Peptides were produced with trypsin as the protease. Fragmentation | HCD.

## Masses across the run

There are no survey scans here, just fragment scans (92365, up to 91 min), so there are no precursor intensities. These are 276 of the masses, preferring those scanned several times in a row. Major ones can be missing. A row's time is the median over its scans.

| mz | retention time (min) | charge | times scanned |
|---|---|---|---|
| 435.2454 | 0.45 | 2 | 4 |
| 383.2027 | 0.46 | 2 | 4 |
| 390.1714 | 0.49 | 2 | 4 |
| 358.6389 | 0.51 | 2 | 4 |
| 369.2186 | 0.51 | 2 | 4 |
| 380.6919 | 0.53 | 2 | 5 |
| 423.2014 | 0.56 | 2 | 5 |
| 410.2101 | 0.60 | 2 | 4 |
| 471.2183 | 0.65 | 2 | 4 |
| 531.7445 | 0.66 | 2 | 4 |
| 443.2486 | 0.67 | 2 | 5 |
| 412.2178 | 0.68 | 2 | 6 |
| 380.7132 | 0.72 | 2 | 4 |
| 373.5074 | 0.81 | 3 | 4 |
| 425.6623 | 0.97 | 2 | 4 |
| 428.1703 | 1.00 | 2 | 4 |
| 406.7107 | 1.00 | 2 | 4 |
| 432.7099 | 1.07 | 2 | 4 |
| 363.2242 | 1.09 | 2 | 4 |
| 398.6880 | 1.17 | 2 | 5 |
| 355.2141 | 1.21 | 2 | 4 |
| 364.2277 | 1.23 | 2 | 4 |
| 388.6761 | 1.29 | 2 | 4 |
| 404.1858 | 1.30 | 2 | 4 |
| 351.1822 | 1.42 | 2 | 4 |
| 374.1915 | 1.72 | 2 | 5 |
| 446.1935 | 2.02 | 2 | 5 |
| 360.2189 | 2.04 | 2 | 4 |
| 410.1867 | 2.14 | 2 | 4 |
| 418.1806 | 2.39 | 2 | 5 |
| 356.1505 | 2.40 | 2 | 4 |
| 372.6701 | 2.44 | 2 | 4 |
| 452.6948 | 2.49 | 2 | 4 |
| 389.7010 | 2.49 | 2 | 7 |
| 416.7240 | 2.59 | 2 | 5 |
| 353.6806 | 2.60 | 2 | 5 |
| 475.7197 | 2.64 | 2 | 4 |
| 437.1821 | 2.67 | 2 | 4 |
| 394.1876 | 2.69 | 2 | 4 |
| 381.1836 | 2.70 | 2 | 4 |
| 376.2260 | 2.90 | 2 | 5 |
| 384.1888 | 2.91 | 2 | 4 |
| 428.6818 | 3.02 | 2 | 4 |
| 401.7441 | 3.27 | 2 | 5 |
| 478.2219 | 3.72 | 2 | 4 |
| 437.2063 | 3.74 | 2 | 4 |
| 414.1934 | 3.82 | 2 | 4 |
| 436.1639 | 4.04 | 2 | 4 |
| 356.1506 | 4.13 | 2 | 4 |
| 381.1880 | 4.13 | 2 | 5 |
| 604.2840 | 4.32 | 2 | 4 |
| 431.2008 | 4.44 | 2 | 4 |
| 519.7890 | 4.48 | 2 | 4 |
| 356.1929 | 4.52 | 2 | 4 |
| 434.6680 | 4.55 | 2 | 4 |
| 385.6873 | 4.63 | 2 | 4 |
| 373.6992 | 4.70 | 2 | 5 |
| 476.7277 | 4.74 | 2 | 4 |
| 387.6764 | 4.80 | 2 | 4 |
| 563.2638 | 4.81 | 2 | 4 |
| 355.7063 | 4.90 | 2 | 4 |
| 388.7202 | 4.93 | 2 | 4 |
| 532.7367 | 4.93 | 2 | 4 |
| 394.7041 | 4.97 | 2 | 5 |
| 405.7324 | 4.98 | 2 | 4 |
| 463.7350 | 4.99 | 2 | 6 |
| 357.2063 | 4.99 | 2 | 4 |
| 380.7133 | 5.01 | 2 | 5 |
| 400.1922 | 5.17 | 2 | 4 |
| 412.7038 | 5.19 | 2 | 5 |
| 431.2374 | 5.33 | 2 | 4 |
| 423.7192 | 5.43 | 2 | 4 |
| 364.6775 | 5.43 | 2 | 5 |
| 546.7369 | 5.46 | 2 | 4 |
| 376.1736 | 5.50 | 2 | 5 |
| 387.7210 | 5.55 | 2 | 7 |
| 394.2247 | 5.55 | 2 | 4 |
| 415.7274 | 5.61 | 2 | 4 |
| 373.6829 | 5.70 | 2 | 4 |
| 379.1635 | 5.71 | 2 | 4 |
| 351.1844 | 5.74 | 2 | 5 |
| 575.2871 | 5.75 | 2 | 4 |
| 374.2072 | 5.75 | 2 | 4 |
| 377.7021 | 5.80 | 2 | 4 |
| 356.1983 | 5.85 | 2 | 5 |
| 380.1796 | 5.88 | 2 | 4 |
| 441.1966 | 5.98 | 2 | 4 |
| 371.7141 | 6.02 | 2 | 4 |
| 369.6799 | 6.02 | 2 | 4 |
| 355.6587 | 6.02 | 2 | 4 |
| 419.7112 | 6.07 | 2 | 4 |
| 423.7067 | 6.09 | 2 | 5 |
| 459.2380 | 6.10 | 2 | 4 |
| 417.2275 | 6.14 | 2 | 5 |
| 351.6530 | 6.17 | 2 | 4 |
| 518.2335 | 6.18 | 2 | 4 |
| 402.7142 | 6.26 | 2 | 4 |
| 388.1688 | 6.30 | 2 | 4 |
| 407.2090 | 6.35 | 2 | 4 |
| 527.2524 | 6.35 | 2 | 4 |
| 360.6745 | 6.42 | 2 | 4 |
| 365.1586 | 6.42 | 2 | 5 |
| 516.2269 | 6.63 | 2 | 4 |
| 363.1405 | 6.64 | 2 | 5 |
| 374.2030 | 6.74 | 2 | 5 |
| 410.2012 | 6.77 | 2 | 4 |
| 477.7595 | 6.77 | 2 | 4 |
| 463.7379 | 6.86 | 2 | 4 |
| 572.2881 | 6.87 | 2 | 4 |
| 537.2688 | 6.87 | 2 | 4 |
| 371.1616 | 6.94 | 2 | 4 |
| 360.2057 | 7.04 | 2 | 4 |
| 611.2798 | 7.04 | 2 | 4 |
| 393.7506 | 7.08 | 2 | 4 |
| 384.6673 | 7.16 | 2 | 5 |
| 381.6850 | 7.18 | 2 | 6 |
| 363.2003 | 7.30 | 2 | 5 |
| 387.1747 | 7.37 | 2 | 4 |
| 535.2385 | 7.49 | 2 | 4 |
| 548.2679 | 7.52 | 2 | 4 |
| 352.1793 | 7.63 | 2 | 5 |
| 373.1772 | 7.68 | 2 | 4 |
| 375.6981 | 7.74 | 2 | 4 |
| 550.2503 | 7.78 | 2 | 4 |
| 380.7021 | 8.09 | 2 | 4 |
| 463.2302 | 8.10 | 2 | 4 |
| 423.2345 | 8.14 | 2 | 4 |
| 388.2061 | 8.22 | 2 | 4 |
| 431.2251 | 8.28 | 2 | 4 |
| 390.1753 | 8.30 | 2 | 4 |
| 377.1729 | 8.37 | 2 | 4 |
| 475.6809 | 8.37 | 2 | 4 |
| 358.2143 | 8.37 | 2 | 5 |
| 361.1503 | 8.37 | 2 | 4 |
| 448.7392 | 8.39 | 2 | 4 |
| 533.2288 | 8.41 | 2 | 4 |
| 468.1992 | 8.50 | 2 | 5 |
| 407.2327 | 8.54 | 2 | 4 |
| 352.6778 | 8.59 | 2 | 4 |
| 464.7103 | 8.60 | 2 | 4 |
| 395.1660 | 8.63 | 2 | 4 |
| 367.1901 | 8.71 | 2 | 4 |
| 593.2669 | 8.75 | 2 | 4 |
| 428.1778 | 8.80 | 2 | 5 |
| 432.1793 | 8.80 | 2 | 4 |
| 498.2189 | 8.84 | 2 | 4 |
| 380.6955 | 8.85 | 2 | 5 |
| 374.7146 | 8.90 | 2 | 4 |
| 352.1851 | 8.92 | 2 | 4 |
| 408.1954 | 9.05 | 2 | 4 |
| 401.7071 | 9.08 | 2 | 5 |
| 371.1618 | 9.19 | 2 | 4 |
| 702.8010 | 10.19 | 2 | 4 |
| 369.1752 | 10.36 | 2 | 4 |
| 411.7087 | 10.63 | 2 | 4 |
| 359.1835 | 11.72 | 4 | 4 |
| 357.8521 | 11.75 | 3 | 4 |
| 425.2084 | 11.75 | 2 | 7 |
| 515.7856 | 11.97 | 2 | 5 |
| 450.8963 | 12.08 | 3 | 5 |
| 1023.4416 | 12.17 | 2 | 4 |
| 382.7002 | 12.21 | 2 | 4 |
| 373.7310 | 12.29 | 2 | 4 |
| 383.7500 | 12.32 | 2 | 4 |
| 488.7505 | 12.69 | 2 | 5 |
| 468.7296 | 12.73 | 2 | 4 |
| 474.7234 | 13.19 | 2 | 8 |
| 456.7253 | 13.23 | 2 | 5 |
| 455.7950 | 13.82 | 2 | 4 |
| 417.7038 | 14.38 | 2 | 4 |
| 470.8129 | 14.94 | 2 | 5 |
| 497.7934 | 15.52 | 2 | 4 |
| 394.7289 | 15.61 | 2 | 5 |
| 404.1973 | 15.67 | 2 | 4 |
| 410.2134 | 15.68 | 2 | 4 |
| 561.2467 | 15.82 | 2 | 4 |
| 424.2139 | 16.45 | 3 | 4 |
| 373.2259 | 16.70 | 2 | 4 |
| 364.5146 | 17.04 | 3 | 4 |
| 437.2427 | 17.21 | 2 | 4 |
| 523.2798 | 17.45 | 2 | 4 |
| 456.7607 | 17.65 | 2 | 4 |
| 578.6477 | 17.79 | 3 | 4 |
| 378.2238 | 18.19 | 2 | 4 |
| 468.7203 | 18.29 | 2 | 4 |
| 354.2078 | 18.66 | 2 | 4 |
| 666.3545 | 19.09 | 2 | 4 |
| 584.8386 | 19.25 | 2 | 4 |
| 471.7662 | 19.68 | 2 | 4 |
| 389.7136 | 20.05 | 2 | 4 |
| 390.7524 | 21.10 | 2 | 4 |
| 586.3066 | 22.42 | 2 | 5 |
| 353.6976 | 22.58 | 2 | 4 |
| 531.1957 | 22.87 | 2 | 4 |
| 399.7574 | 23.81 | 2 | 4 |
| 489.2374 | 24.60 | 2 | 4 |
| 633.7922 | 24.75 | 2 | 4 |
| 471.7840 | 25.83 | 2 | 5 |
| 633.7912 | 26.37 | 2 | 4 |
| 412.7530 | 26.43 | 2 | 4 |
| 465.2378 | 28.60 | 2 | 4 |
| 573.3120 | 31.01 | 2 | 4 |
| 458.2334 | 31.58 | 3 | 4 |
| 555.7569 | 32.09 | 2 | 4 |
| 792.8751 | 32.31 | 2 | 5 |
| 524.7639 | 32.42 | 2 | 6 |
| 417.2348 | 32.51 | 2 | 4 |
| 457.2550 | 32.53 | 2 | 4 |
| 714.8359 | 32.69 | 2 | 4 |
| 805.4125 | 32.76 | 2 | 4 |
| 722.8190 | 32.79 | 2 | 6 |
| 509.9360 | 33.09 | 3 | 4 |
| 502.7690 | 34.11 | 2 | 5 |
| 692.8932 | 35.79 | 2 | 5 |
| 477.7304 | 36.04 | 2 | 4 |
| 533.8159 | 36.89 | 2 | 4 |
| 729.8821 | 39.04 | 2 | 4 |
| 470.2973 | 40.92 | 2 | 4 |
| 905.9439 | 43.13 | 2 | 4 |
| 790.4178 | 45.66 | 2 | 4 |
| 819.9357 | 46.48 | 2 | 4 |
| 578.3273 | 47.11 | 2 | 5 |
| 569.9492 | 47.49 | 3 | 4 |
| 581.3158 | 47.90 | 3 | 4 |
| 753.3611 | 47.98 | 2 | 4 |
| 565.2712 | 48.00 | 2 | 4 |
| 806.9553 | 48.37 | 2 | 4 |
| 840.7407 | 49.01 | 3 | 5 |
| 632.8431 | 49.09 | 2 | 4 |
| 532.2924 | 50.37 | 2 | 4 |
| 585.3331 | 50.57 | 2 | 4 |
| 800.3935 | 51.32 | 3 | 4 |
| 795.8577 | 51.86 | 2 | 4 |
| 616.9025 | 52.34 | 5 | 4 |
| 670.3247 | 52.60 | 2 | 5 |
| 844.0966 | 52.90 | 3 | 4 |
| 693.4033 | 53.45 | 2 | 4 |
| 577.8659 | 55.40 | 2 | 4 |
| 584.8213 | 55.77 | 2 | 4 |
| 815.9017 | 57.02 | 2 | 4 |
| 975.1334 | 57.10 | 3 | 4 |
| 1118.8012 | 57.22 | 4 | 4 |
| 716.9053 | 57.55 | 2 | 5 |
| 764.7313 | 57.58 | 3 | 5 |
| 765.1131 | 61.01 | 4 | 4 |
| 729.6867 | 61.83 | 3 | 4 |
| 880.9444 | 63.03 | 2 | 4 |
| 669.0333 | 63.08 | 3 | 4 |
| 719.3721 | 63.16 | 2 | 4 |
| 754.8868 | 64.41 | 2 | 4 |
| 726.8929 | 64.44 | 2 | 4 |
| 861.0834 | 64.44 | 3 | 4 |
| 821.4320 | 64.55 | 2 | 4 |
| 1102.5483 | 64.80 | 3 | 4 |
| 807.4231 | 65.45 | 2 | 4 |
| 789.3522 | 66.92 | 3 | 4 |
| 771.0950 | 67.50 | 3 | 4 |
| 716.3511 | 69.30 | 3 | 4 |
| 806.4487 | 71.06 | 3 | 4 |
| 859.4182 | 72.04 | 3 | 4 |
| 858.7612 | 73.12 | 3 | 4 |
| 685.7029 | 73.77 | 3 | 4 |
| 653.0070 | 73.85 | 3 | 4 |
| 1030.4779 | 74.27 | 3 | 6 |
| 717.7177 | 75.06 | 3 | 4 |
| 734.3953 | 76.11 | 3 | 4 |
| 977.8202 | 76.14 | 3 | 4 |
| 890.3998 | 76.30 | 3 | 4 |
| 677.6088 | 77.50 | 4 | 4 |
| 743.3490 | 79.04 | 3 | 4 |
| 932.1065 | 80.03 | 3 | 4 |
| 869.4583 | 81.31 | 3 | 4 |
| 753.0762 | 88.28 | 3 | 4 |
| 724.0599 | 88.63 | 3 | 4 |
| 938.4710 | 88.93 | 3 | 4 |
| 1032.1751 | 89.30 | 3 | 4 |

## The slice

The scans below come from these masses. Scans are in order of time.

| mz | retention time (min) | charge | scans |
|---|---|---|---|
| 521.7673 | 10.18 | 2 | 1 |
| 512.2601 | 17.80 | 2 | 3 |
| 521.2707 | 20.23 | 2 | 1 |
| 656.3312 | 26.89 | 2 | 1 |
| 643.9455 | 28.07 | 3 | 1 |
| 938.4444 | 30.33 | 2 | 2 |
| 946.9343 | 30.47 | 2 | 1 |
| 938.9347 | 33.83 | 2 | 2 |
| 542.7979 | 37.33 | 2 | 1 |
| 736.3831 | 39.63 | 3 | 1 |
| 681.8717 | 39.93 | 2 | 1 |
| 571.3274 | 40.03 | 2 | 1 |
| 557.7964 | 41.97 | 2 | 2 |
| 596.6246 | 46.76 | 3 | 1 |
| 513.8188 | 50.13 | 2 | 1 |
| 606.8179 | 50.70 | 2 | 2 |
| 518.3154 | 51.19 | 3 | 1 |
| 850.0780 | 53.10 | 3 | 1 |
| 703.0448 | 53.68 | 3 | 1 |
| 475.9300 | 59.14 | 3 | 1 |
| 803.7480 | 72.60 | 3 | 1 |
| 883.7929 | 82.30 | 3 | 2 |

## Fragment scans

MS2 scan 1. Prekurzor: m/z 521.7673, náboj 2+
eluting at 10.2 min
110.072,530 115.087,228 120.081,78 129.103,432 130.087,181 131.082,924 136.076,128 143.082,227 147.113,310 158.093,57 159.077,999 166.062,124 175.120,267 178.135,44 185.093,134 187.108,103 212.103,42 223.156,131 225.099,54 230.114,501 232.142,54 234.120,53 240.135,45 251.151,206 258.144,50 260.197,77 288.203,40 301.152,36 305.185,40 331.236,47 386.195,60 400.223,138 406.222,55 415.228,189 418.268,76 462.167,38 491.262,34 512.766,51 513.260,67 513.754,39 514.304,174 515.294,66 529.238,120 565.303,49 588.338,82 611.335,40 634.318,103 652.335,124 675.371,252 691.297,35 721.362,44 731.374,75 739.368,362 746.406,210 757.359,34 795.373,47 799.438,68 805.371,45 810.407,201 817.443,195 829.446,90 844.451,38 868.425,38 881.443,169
Best hit: SAAASSM[Oxidation]SALK as its M+3 isotope, probable
Matched peaks: 159.077 is b2, 131.082 is a2, 230.114 is b3, 129.103 is y1-H2O, 739.368 is y7, 147.113 is y1, 675.371 is y7-CH4SO, 115.087 is internal-AA-CO, 143.082 is internal-AA, 746.406 is y8-CH4SO, 810.407 is y8, 817.443 is y9-CH4SO, 130.087 is y1-NH3, 881.443 is y9, 652.335 is y6, 588.338 is y6-CH4SO, 260.197 is y2, 418.268 is y4, 565.303 is y5, 331.236 is y3, 721.362 is y7-H2O, 212.103 is b3-H2O, 301.152 is b4

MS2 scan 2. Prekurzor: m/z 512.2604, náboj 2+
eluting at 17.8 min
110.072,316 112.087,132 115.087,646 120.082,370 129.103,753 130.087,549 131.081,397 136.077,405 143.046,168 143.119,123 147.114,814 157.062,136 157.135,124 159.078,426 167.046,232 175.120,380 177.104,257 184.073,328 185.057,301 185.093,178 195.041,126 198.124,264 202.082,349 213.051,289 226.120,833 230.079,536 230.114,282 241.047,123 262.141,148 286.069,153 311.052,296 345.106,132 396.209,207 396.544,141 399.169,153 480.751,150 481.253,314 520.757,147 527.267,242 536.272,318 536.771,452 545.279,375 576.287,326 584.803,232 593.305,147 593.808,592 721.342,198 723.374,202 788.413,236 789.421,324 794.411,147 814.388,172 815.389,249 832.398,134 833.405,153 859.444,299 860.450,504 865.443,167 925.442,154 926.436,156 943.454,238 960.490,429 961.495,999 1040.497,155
Best hit: SAAASSMSALK, probable
Matched peaks: 147.114 is y1, 129.103 is y1-H2O, 130.087 is y1-NH3, 159.078 is b2, 131.081 is a2, 230.114 is b3, 723.374 is y7, 865.443 is y9, 794.411 is y8

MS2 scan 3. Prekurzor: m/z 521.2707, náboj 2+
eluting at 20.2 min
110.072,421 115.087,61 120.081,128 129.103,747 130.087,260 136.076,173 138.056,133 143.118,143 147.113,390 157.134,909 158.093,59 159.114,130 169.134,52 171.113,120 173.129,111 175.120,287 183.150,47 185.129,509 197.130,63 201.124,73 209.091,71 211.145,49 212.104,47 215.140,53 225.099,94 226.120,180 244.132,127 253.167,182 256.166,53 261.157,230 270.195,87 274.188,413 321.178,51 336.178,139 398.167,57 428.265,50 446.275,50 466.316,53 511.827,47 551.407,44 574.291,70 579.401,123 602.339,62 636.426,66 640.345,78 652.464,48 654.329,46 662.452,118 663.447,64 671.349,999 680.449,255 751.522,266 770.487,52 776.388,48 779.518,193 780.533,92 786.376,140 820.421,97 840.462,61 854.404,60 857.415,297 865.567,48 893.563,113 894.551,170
Best hit: ALADPNADVR, confident
Matched peaks: 671.349 is y6, 157.134 is a2, 185.129 is b2, 274.188 is y2, 857.415 is y8, 175.120 is y1, 786.376 is y7, 336.178 is y6^2, 574.291 is y5, 158.093 is y1-NH3, 398.167 is internal-ADPN, 256.166 is b3, 654.329 is y6-NH3
Likely co-fragmented peptide: IRPVLTVNK (2+, m/z 520.34): 147.113 is y1, 261.157 is y2, 270.195 is b2, 466.316 is b4, 579.401 is b5, 680.449 is b6, 779.518 is b7, 893.563 is b8

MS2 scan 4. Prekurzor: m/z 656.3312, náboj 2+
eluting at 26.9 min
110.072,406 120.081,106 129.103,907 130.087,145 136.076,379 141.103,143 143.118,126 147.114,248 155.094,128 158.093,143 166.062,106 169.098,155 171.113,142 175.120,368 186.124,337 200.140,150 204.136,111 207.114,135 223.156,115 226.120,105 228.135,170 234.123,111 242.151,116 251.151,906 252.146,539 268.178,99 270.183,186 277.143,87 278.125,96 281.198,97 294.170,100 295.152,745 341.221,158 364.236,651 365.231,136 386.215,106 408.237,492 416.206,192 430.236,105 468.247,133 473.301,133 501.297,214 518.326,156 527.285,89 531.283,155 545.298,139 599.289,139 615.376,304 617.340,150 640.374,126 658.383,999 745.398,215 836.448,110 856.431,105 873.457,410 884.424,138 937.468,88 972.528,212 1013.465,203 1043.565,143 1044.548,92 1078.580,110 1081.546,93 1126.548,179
Best hit: GKLEDAVMYGTK, probable
Matched peaks: 129.103 is y1-H2O, 136.076 is imm Y, 186.124 is b2, 147.114 is y1, 1013.465 is y9, 1126.548 is y10, 169.098 is b2-NH3, 130.087 is y1-NH3, 599.289 is y5, 884.424 is y8, 468.247 is y4, 281.198 is b3-H2O
Likely co-fragmented peptide: VGLAVQQTVNQR (2+, m/z 656.87): 175.120 is y1, 270.183 is b3, 341.221 is b4, 617.340 is y5, 745.398 is y6, 873.457 is y7, 972.528 is y8, 1043.565 is y9

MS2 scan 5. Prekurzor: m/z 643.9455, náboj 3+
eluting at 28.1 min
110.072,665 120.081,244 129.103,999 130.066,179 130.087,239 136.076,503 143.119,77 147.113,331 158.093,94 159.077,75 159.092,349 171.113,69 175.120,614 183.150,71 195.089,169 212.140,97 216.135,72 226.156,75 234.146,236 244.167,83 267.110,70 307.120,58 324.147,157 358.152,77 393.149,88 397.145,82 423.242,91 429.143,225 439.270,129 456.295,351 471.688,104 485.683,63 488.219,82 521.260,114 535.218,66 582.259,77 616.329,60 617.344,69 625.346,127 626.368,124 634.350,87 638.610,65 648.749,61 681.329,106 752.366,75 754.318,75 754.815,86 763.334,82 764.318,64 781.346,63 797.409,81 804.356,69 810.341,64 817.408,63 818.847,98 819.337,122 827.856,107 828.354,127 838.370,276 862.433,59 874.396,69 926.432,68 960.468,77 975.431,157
Best hit: M[Oxidation]KEGQNDIYYITGESK plus a calcium ion in place of two protons (+37.947 Da), site not determined, probable
Matched peaks: 129.103 is y1-H2O, 136.076 is imm Y, 147.113 is y1, 130.087 is y1-NH3, 234.146 is y2, 429.143 is b7^2, 828.354 is y14^2+i, 819.337 is y14-NH3^2, 521.260 is y5, 827.856 is y14^2, 818.847 is y14-H2O^2, 212.140 is b2-CH4SO, 634.350 is y6, 754.815 is y13-NH3^2, 763.334 is y13^2, 797.409 is y7, 960.468 is y8, 754.318 is y13-H2O^2, 216.135 is y2-H2O, 485.683 is b8^2, 648.749 is b10^2, 616.329 is y6-H2O

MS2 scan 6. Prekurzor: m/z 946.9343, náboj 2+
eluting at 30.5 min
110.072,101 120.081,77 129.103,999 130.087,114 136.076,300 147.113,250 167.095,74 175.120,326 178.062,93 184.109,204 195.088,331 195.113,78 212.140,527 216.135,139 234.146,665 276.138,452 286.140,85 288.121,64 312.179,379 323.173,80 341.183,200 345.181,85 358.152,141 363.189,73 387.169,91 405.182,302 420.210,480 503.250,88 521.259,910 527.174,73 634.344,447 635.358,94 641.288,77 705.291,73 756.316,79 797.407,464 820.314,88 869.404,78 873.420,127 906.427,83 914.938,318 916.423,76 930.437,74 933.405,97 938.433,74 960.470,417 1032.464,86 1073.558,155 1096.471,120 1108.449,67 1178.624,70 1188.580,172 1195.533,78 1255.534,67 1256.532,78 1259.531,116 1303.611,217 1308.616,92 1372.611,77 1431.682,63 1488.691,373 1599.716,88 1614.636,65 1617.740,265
Relative to scan 5, the neutral mass is about 36.96 Da lighter. Shared peaks include scan 5's y1, y2, y5, y6, y7 and y8.
Best hit: M[Oxidation]KEGQN[Deamidated]DIYYITGESK, confident
Matched peaks: 129.103 is y1-H2O, 521.259 is y5, 234.146 is y2, 212.140 is b2-CH4SO, 420.210 is y4, 797.407 is y7, 276.138 is b2, 634.344 is y6, 960.470 is y8, 1488.691 is y13, 914.938 is p-CH4SO^2, 405.182 is b3, 136.076 is imm Y, 1617.740 is y14, 147.113 is y1, 1303.611 is y11, 341.183 is b3-CH4SO, 1188.580 is y10, 1073.558 is y9, 216.135 is y2-H2O, 873.420 is y15^2, 1096.471 is b9, 1259.531 is b10, 130.087 is y1-NH3, 933.405 is b8, 1308.616 is b11-CH4SO, 387.169 is b3-H2O, 503.250 is y5-H2O, 820.314 is b7, 1599.716 is y14-H2O, 1032.464 is b9-CH4SO, 345.181 is y3-H2O, 756.316 is b7-CH4SO, 1195.533 is b10-CH4SO, 869.404 is b8-CH4SO, 641.288 is b6-CH4SO, 1372.611 is b11, 705.291 is b6, 363.189 is y3, 288.121 is internal-TGE, 1431.682 is y12

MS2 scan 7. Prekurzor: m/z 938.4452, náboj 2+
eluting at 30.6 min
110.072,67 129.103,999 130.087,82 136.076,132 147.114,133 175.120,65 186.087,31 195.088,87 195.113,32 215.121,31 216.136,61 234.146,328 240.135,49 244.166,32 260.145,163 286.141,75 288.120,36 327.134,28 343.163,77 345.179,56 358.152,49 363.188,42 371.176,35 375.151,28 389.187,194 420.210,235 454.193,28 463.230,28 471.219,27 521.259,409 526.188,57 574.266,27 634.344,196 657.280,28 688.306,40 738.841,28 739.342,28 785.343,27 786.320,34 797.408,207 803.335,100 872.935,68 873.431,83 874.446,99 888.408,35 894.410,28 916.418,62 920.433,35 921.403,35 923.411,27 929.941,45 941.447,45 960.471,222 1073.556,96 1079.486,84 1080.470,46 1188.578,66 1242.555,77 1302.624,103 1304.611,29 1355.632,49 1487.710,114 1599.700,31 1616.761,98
Relative to scan 6, this peptide measures about 16.98 Da lighter. The peaks in common include scan 6's y3, y4, y5, y6, y7, y8, y9 and y10. Shifted by that mass: that scan's b6 to 688.306, b7 to 803.335, b8 to 916.418, b9 to 1079.486, b10 to 1242.555.
Best hit: MKEGQNDIYYITGESK, confident
Matched peaks: 129.103 is y1-H2O, 521.259 is y5, 234.146 is y2, 420.210 is y4, 960.471 is y8, 797.408 is y7, 634.344 is y6, 389.187 is b3, 260.145 is b2, 147.114 is y1, 136.076 is imm Y, 1487.710 is y13, 1302.624 is y11, 803.335 is b7, 1616.761 is y14, 1073.556 is y9, 1079.486 is b9, 873.431 is y15^2+i, 130.087 is y1-NH3, 1242.555 is b10, 343.163 is internal-NDI, 872.935 is y15^2, 1188.578 is y10, 916.418 is b8, 216.136 is y2-H2O, 345.179 is y3-H2O, 1355.632 is b11, 929.941 is p-NH3^2, 363.188 is y3, 688.306 is b6, 288.120 is internal-TGE, 371.176 is b3-H2O, 786.320 is b7-NH3, 186.087 is internal-GQ, 375.151 is internal-TGES, 327.134 is internal-YY, 574.266 is b5, 471.219 is internal-QNDI

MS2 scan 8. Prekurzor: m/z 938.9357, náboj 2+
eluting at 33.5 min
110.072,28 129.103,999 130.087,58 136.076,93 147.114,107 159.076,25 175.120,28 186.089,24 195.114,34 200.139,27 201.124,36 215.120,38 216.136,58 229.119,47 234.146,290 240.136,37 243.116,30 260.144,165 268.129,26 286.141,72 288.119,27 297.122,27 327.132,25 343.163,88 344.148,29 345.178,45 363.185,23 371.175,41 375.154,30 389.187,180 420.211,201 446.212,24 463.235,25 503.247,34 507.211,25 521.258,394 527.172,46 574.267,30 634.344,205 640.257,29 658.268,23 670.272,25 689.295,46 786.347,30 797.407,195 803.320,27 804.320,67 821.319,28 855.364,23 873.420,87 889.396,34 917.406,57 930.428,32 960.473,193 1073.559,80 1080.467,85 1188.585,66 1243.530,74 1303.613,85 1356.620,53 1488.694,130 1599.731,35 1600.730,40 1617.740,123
Relative to scan 7, this peptide measures about 0.98 Da heavier. Shared peaks include scan 7's y3, y4, y5, y6, y7, y8, y9 and y10. Moved by the same mass: that scan's b6 to 689.295, b7 to 804.320, b8 to 917.406, b9 to 1080.467, b10 to 1243.530.
Best hit: MKEGQN[Deamidated]DIYYITGESK, confident
Matched peaks: 129.103 is y1-H2O, 521.258 is y5, 234.146 is y2, 634.344 is y6, 420.211 is y4, 797.407 is y7, 960.473 is y8, 389.187 is b3, 260.144 is b2, 1488.694 is y13, 1617.740 is y14, 147.114 is y1, 136.076 is imm Y, 873.420 is y15^2, 1080.467 is b9, 1303.613 is y11, 1073.559 is y9, 1243.530 is b10, 804.320 is b7, 1188.585 is y10, 216.136 is y2-H2O, 130.087 is y1-NH3, 917.406 is b8, 1356.620 is b11, 229.119 is internal-DI, 689.295 is b6, 345.178 is y3-H2O, 371.175 is b3-H2O, 1600.730 is y14-H2O+i, 201.124 is internal-DI-CO, 1599.731 is y14-H2O, 503.247 is y5-H2O, 930.428 is p-NH3^2, 243.116 is b2-NH3, 375.154 is internal-TGES, 574.267 is b5, 344.148 is internal-N[Deamidated]DI, 288.119 is internal-TGE, 159.076 is internal-TG, 507.211 is internal-N[Deamidated]DIY, 186.089 is internal-GQ, 446.212 is b4, 363.185 is y3

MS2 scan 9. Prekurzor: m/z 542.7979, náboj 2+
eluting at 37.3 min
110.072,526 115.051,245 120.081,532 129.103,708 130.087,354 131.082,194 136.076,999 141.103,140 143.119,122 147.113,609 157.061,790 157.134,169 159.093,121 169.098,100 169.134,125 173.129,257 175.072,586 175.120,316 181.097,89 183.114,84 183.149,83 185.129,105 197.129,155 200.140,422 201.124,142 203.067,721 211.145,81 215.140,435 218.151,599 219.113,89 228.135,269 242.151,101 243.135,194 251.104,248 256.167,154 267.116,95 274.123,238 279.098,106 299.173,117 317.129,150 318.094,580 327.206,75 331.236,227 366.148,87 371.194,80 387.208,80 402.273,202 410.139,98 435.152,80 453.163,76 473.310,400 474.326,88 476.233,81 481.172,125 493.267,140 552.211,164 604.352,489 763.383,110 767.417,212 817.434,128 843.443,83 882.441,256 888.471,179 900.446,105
Best hit: VPADLLEEAK, confident
Matched peaks: 129.103 is y1-H2O, 147.113 is y1, 218.151 is y2, 200.140 is y2-H2O, 130.087 is y1-NH3, 888.471 is y8, 197.129 is b2, 201.124 is y2-NH3, 493.267 is y9^2, 817.434 is y7, 169.134 is a2, 476.233 is y4
Likely co-fragmented peptide: SDDYMAALAK (2+, m/z 542.75): 203.067 is b2, 318.094 is b3, 331.236 is y3, 402.273 is y4, 473.310 is y5, 604.352 is y6, 767.417 is y7, 882.441 is y8

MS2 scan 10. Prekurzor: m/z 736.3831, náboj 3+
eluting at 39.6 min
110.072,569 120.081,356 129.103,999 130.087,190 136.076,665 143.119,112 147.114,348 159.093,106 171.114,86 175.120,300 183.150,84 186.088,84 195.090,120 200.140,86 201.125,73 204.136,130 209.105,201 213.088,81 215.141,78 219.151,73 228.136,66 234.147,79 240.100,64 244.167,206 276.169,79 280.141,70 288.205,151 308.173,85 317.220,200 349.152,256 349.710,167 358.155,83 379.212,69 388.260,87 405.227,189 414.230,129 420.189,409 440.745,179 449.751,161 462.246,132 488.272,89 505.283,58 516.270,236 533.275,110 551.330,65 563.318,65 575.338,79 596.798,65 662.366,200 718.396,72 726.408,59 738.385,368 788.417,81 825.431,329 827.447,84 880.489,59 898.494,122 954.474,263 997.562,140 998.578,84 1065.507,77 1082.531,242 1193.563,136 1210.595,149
Best hit: AHAVHPITAVQQEYSLWTR, confident
Matched peaks: 136.076 is imm Y, 110.072 is imm H, 825.431 is y6, 175.120 is y1, 954.474 is y7, 1082.531 is y8, 516.270 is b5, 209.105 is b2, 662.366 is y5, 405.227 is b8-H2O^2, 440.745 is b9-H2O^2, 449.751 is b9^2, 1210.595 is y9, 997.562 is b10, 1193.563 is y9-NH3, 462.246 is y3, 414.230 is b8^2, 898.494 is b9, 143.119 is internal-AV-CO, 159.093 is imm W, 171.114 is internal-AV, 200.140 is internal-VQ-CO, 308.173 is internal-HAV, 827.447 is b8, 276.169 is y2, 575.338 is y4, 215.141 is internal-IT, 1065.507 is y8-NH3, 201.125 is internal-SL, 280.141 is b3, 379.212 is b4, 228.136 is internal-VQ, 596.798 is y9-H2O^2, 563.318 is b11^2, 880.489 is b9-H2O, 726.408 is b7

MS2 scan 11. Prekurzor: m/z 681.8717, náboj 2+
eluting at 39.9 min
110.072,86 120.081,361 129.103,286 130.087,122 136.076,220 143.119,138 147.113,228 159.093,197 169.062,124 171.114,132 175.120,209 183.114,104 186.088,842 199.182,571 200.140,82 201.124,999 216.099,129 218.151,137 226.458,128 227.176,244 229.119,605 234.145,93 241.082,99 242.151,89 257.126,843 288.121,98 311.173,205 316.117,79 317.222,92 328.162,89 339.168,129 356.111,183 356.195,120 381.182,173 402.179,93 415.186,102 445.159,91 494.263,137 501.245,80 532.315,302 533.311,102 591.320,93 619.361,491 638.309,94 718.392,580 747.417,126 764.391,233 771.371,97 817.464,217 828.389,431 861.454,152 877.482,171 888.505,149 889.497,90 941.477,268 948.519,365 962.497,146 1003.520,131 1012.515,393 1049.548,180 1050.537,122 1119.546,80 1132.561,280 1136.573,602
Best hit: LLSSTNQPSFLR, confident
Matched peaks: 1136.573 is y10, 199.182 is a2, 619.361 is y5, 120.081 is imm F, 227.176 is b2, 175.120 is y1, 1049.548 is y9, 861.454 is y7, 962.497 is y8, 747.417 is y6, 1119.546 is y10-NH3

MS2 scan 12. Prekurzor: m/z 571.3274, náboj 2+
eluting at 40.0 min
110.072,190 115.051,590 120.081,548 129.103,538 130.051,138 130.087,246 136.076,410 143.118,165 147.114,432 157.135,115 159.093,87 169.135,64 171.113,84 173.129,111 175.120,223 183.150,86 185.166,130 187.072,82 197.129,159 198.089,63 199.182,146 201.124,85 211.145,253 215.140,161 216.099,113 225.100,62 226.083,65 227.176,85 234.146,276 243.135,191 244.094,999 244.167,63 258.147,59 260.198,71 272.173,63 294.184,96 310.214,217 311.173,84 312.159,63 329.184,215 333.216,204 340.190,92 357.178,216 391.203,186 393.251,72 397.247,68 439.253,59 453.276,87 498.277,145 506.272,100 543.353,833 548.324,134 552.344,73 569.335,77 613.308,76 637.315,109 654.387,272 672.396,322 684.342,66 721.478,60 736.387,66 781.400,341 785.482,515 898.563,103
Best hit: GGEIIEPLVSK, confident
Matched peaks: 244.094 is b3, 543.353 is y5, 115.051 is b2, 129.103 is y1-H2O, 785.482 is y7, 147.114 is y1, 672.396 is y6, 234.146 is y2, 654.387 is y6-H2O, 211.145 is internal-PL, 130.087 is y1-NH3, 310.214 is internal-PLV, 357.178 is b4, 329.184 is a4, 333.216 is y3, 243.135 is internal-EI, 215.140 is internal-EI-CO, 199.182 is internal-II-CO, 216.099 is a3, 898.563 is y8, 340.190 is internal-IEP, 453.276 is internal-IIEP, 183.150 is internal-PL-CO, 227.176 is internal-II, 187.072 is internal-GE, 397.247 is internal-PLVS, 226.083 is b3-H2O

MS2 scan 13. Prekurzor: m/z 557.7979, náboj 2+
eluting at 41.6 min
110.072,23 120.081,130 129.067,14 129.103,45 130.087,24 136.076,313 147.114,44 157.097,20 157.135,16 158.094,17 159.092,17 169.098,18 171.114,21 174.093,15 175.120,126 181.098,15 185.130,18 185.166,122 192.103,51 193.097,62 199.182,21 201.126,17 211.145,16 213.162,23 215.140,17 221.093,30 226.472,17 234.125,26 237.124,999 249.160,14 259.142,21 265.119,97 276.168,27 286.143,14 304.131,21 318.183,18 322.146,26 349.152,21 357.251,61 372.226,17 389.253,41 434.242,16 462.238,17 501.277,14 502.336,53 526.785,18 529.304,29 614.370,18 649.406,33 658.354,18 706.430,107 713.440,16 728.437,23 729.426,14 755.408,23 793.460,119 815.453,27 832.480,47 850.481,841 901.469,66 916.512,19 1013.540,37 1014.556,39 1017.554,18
Best hit: TYGSGFLLTR, confident
Matched peaks: 237.124 is a2, 850.481 is y8, 136.076 is imm Y, 120.081 is imm F, 175.120 is y1, 793.460 is y7, 706.430 is y6, 265.119 is b2, 193.097 is internal-YG-CO, 502.336 is y4, 389.253 is y3, 1013.540 is y9, 649.406 is y5, 221.093 is internal-YG, 276.168 is y2, 259.142 is y2-NH3, 304.131 is b3-H2O, 349.152 is internal-GSGF, 318.183 is internal-GFL, 215.140 is internal-LT, 372.226 is y3-NH3, 158.094 is y1-NH3

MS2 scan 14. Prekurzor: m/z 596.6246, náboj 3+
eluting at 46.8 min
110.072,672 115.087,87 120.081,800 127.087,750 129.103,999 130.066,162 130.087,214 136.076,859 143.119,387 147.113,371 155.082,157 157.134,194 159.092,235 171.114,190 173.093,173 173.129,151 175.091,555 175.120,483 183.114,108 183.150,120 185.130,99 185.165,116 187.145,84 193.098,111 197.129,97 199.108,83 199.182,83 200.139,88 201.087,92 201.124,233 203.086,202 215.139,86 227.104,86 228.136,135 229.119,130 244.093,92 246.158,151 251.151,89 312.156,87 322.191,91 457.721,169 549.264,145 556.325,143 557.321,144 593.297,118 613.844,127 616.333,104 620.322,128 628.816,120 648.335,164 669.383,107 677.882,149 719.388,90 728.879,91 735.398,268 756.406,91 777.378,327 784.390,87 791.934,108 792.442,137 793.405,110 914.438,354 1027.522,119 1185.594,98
Best hit: AMESLASALHEVSSEAR, confident
Matched peaks: 110.072 is imm H, 175.091 is a2, 175.120 is y1, 914.438 is y8, 777.378 is y7, 203.086 is b2, 457.721 is y8^2, 648.335 is y6, 246.158 is y2, 549.264 is y5, 628.816 is y12^2, 1027.522 is y9, 593.297 is y11^2, 793.405 is y15^2, 1185.594 is y11, 728.879 is y14^2, 322.191 is internal-ALH, 784.390 is y15-H2O^2

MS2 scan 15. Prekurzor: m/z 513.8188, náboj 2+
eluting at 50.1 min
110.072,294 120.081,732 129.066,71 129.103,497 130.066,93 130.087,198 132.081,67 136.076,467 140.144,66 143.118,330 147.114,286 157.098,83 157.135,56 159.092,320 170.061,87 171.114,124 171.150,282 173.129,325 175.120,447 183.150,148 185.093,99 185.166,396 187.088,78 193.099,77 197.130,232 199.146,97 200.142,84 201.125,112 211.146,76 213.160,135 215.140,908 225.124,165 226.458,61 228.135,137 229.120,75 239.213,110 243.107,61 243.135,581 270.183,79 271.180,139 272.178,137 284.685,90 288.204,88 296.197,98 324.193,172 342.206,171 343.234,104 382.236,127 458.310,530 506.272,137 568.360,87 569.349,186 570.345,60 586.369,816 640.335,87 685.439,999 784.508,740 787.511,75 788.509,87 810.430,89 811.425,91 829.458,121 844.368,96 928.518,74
Best hit: ELVVQGLLR, confident
Matched peaks: 685.439 is y6, 215.140 is a2, 586.369 is y5, 784.508 is y7, 243.135 is b2, 458.310 is y4, 175.120 is y1, 185.166 is internal-LV-CO, 143.118 is internal-GL-CO, 171.150 is internal-VV-CO, 569.349 is y5-NH3, 324.193 is b3-H2O, 342.206 is b3, 225.124 is b2-H2O, 271.180 is y2-NH3, 228.135 is internal-VQ, 213.160 is internal-LV, 171.114 is internal-GL, 199.146 is internal-VV, 288.204 is y2, 200.142 is internal-VQ-CO

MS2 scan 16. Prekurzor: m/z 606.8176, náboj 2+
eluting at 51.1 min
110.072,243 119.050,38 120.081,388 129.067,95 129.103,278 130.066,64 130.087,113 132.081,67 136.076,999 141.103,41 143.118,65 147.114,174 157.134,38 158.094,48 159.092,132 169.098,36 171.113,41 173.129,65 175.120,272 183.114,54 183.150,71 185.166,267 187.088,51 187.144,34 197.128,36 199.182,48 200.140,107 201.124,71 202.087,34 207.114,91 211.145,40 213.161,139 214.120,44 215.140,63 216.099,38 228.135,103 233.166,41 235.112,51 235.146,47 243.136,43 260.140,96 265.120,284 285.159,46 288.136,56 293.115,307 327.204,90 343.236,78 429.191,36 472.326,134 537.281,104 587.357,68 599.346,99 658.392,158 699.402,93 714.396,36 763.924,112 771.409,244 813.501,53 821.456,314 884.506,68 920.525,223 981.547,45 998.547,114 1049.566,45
Best hit: YEVYADLLAR, confident
Matched peaks: 136.076 is imm Y, 821.456 is y7, 293.115 is b2, 265.120 is a2, 175.120 is y1, 920.525 is y8, 658.392 is y6, 472.326 is y4, 587.357 is y5, 158.094 is y1-NH3, 1049.566 is y9

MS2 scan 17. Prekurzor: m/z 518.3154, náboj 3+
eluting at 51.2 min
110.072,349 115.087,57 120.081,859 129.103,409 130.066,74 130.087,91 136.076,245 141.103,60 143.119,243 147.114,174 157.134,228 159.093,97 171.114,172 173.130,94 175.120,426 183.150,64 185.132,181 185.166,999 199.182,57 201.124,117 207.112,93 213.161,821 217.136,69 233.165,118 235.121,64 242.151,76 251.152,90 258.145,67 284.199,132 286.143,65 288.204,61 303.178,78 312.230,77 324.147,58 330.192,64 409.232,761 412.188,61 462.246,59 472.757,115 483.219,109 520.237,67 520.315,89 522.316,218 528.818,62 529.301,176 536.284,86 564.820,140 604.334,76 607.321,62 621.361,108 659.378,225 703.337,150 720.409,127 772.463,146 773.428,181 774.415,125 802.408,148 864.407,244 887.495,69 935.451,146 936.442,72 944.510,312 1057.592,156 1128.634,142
Best hit: VLVLALGDLHIPHR, confident
Matched peaks: 185.166 is a2, 213.161 is b2, 409.232 is y3, 175.120 is y1, 110.072 is imm H, 944.510 is y8, 143.119 is internal-LG-CO, 659.378 is y5, 522.316 is y4, 529.301 is y9^2, 171.114 is internal-LG, 1057.592 is y9, 772.463 is y6, 1128.634 is y10, 564.820 is y10^2, 284.199 is internal-VLA, 472.757 is y8^2, 621.361 is y11^2, 251.152 is internal-LH, 312.230 is b3, 242.151 is internal-ALG, 887.495 is y7, 286.143 is internal-LGD, 330.192 is y5^2, 235.121 is internal-PH

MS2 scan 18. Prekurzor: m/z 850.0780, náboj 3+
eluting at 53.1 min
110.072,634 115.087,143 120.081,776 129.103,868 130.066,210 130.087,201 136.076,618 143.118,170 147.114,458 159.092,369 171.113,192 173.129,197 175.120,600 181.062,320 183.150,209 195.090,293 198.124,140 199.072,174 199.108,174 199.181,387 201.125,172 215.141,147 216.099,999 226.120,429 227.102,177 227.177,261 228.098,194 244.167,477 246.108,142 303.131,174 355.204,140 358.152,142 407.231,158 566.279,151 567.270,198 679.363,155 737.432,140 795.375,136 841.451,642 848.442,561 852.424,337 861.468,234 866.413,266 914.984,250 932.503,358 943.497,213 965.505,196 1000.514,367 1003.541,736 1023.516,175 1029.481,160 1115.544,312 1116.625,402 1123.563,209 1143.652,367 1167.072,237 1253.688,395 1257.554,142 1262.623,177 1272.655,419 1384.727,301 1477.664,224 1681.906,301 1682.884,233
Best hit: SQSSNDTFPTVMHIAAAMELNKR, probable; or SQSSNDTFPTVMHIAAAMEINKR, unlikely
Matched peaks for the leading candidate: 216.099 is b2, 120.081 is imm F, 1003.541 is y9, 841.451 is y15^2, 110.072 is imm H, 175.120 is y1, 1116.625 is y10, 1253.688 is y11, 932.503 is y8, 1681.906 is y15, 1384.727 is y12, 914.984 is y16^2, 1167.072 is y21^2, 861.468 is y7, 1123.563 is y20^2, 965.505 is y17^2, 303.131 is b3, 199.072 is b2-NH3, 679.363 is internal-PTVMHI, 566.279 is internal-PTVMH

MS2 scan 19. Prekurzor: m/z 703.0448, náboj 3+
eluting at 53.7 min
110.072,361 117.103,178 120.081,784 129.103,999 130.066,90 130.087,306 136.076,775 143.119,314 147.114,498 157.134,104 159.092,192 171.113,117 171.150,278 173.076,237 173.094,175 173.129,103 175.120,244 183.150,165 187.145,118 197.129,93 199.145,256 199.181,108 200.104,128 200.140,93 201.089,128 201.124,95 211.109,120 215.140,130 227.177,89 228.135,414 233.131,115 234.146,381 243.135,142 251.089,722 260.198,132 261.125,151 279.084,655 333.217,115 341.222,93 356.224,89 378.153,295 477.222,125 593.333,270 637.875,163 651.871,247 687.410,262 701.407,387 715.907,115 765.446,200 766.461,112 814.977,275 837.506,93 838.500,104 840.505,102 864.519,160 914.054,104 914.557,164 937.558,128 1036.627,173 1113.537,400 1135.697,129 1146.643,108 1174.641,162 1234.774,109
Best hit: VQLLEIAQVPDQHVNEFK, possible
Matched peaks: 129.103 is y1-H2O, 120.081 is imm F, 147.114 is y1, 228.135 is b2, 1113.537 is y9, 110.072 is imm H, 130.087 is y1-NH3, 211.109 is b2-NH3, 200.140 is a2, 341.222 is b3

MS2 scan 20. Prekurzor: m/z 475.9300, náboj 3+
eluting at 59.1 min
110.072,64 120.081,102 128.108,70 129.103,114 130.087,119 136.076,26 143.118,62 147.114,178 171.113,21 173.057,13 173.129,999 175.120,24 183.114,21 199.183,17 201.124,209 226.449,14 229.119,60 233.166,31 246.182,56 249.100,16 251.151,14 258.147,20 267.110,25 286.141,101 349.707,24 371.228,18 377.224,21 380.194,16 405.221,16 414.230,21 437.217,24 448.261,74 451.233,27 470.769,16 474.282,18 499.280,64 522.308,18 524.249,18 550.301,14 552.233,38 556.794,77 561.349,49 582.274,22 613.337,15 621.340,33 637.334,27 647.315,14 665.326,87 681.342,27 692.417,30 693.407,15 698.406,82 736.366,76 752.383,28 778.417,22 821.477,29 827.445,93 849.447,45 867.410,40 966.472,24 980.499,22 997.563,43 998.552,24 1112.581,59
Best hit: SIIDGIEHIAMVK, confident
Matched peaks: 173.129 is a2, 201.124 is b2, 147.114 is y1, 130.087 is y1-NH3, 129.103 is y1-H2O, 286.141 is internal-IDG, 827.445 is y7, 698.406 is y6, 556.794 is y10^2, 448.261 is y4, 499.280 is y9^2, 110.072 is imm H, 143.118 is internal-GI-CO, 229.119 is internal-ID, 1112.581 is y10, 246.182 is y2, 561.349 is y5, 997.563 is y9, 451.233 is internal-EHIA, 267.110 is internal-EH, 437.217 is internal-GIEH, 349.707 is y6^2, 414.230 is y7^2, 171.113 is internal-GI, 183.114 is b2-H2O, 377.224 is y3, 405.221 is y7-H2O^2, 470.769 is y8^2, 380.194 is internal-IEH, 249.100 is internal-EH-H2O, 613.337 is y11^2, 251.151 is internal-HI, 173.057 is internal-DG

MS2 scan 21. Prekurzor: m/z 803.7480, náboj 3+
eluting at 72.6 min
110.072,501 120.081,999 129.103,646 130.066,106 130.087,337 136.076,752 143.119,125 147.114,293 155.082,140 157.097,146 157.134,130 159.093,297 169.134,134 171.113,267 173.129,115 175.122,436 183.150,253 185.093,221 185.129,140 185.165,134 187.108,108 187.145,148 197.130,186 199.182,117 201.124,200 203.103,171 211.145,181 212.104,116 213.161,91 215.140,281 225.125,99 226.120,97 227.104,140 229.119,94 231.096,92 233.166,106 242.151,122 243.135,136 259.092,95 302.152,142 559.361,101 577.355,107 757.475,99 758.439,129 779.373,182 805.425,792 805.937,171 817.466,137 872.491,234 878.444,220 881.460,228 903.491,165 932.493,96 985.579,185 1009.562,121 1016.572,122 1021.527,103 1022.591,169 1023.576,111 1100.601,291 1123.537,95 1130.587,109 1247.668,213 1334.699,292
Best hit: TTEELQEEIVDLKGELFM[Oxidation]LR, possible
Matched peaks: 120.081 is imm F, 175.122 is y1, 881.460 is y7, 185.093 is b2-H2O, 203.103 is b2, 1009.562 is y8

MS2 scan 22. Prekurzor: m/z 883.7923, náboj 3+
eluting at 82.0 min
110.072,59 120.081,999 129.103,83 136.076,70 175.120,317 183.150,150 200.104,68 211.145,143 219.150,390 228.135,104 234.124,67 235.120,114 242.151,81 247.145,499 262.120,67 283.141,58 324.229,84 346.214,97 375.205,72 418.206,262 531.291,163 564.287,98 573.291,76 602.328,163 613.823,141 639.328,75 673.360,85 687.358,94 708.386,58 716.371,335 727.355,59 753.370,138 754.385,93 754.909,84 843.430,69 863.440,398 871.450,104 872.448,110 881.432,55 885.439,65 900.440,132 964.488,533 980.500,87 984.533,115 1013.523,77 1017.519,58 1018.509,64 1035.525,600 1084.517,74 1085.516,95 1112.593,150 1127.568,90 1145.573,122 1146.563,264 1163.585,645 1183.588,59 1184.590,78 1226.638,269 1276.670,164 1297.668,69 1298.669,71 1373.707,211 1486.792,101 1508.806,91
Best hit: VFIQPHYLQNFVQATFNALGADR, confident
Matched peaks: 120.081 is imm F, 1163.585 is y11, 1035.525 is y10, 964.488 is y9, 247.145 is b2, 863.440 is y8, 219.150 is a2, 716.371 is y7, 175.120 is y1, 1146.563 is y11-NH3, 418.206 is y4, 531.291 is y5, 602.328 is y6, 753.370 is internal-PHYLQN, 1145.573 is y20^2, 235.120 is internal-PH, 228.135 is internal-VQ, 1486.792 is b12, 242.151 is internal-IQ, 573.291 is y11-H2O^2, 639.328 is internal-PHYLQ, 375.205 is internal-FVQ, 136.076 is imm Y, 200.104 is internal-QA, 234.124 is internal-NF-CO, 262.120 is internal-NF, 1018.509 is y10-NH3, 110.072 is imm H, 1017.519 is y10-H2O

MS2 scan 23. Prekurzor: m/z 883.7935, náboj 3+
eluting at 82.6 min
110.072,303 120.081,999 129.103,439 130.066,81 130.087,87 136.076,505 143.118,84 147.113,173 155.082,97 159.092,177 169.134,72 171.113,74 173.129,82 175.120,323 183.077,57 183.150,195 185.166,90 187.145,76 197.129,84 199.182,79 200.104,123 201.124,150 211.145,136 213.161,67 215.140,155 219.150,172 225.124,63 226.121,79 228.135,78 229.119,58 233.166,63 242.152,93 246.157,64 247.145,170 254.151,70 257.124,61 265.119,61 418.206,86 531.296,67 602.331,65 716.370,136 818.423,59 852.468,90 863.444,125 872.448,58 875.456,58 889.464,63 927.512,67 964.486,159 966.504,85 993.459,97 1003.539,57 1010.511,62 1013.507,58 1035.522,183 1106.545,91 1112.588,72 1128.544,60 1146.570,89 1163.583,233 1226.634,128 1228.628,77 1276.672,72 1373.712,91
Same precursor as scan 22. The peaks in common include that scan's y4, y5, y6, y7, y8, y9, y10 and y11.
Best hit: VFIQPHYLQNFVQATFNALGADR, probable
Matched peaks: 120.081 is imm F, 136.076 is imm Y, 175.120 is y1, 110.072 is imm H, 1163.583 is y11, 1035.522 is y10, 219.150 is a2, 247.145 is b2, 964.486 is y9, 716.370 is y7, 863.444 is y8, 200.104 is internal-QA, 242.152 is internal-IQ, 1146.570 is y11-NH3, 418.206 is y4, 143.118 is internal-LG-CO, 226.121 is internal-QP, 228.135 is internal-VQ, 171.113 is internal-LG, 531.296 is y5, 602.331 is y6

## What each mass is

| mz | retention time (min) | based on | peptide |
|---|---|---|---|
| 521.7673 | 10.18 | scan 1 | SAAASSM[Oxidation]SALK as its M+3 isotope |
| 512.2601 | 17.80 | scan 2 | SAAASSMSALK |
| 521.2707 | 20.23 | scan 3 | ALADPNADVR |
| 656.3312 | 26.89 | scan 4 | GKLEDAVMYGTK |
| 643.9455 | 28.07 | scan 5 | M[Oxidation]KEGQNDIYYITGESK with a calcium ion in place of two protons (+37.947 Da) (unlocalised) |
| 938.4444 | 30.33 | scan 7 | MKEGQNDIYYITGESK |
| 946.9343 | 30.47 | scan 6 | M[Oxidation]KEGQN[Deamidated]DIYYITGESK |
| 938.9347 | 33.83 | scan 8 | MKEGQN[Deamidated]DIYYITGESK |
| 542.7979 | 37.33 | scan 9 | VPADLLEEAK |
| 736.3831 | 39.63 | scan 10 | AHAVHPITAVQQEYSLWTR |
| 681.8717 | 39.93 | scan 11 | LLSSTNQPSFLR |
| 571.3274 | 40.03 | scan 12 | GGEIIEPLVSK |
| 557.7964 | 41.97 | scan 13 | TYGSGFLLTR |
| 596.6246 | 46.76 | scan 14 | AMESLASALHEVSSEAR |
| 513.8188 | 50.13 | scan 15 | ELVVQGLLR |
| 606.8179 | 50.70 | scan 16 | YEVYADLLAR |
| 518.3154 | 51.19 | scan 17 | VLVLALGDLHIPHR |
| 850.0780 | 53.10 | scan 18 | SQSSNDTFPTVMHIAAAMELNKR |
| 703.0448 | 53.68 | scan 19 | VQLLEIAQVPDQHVNEFK (uncertain) |
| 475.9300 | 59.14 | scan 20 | SIIDGIEHIAMVK |
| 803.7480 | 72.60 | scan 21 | TTEELQEEIVDLKGELFM[Oxidation]LR (uncertain) |
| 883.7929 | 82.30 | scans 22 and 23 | VFIQPHYLQNFVQATFNALGADR |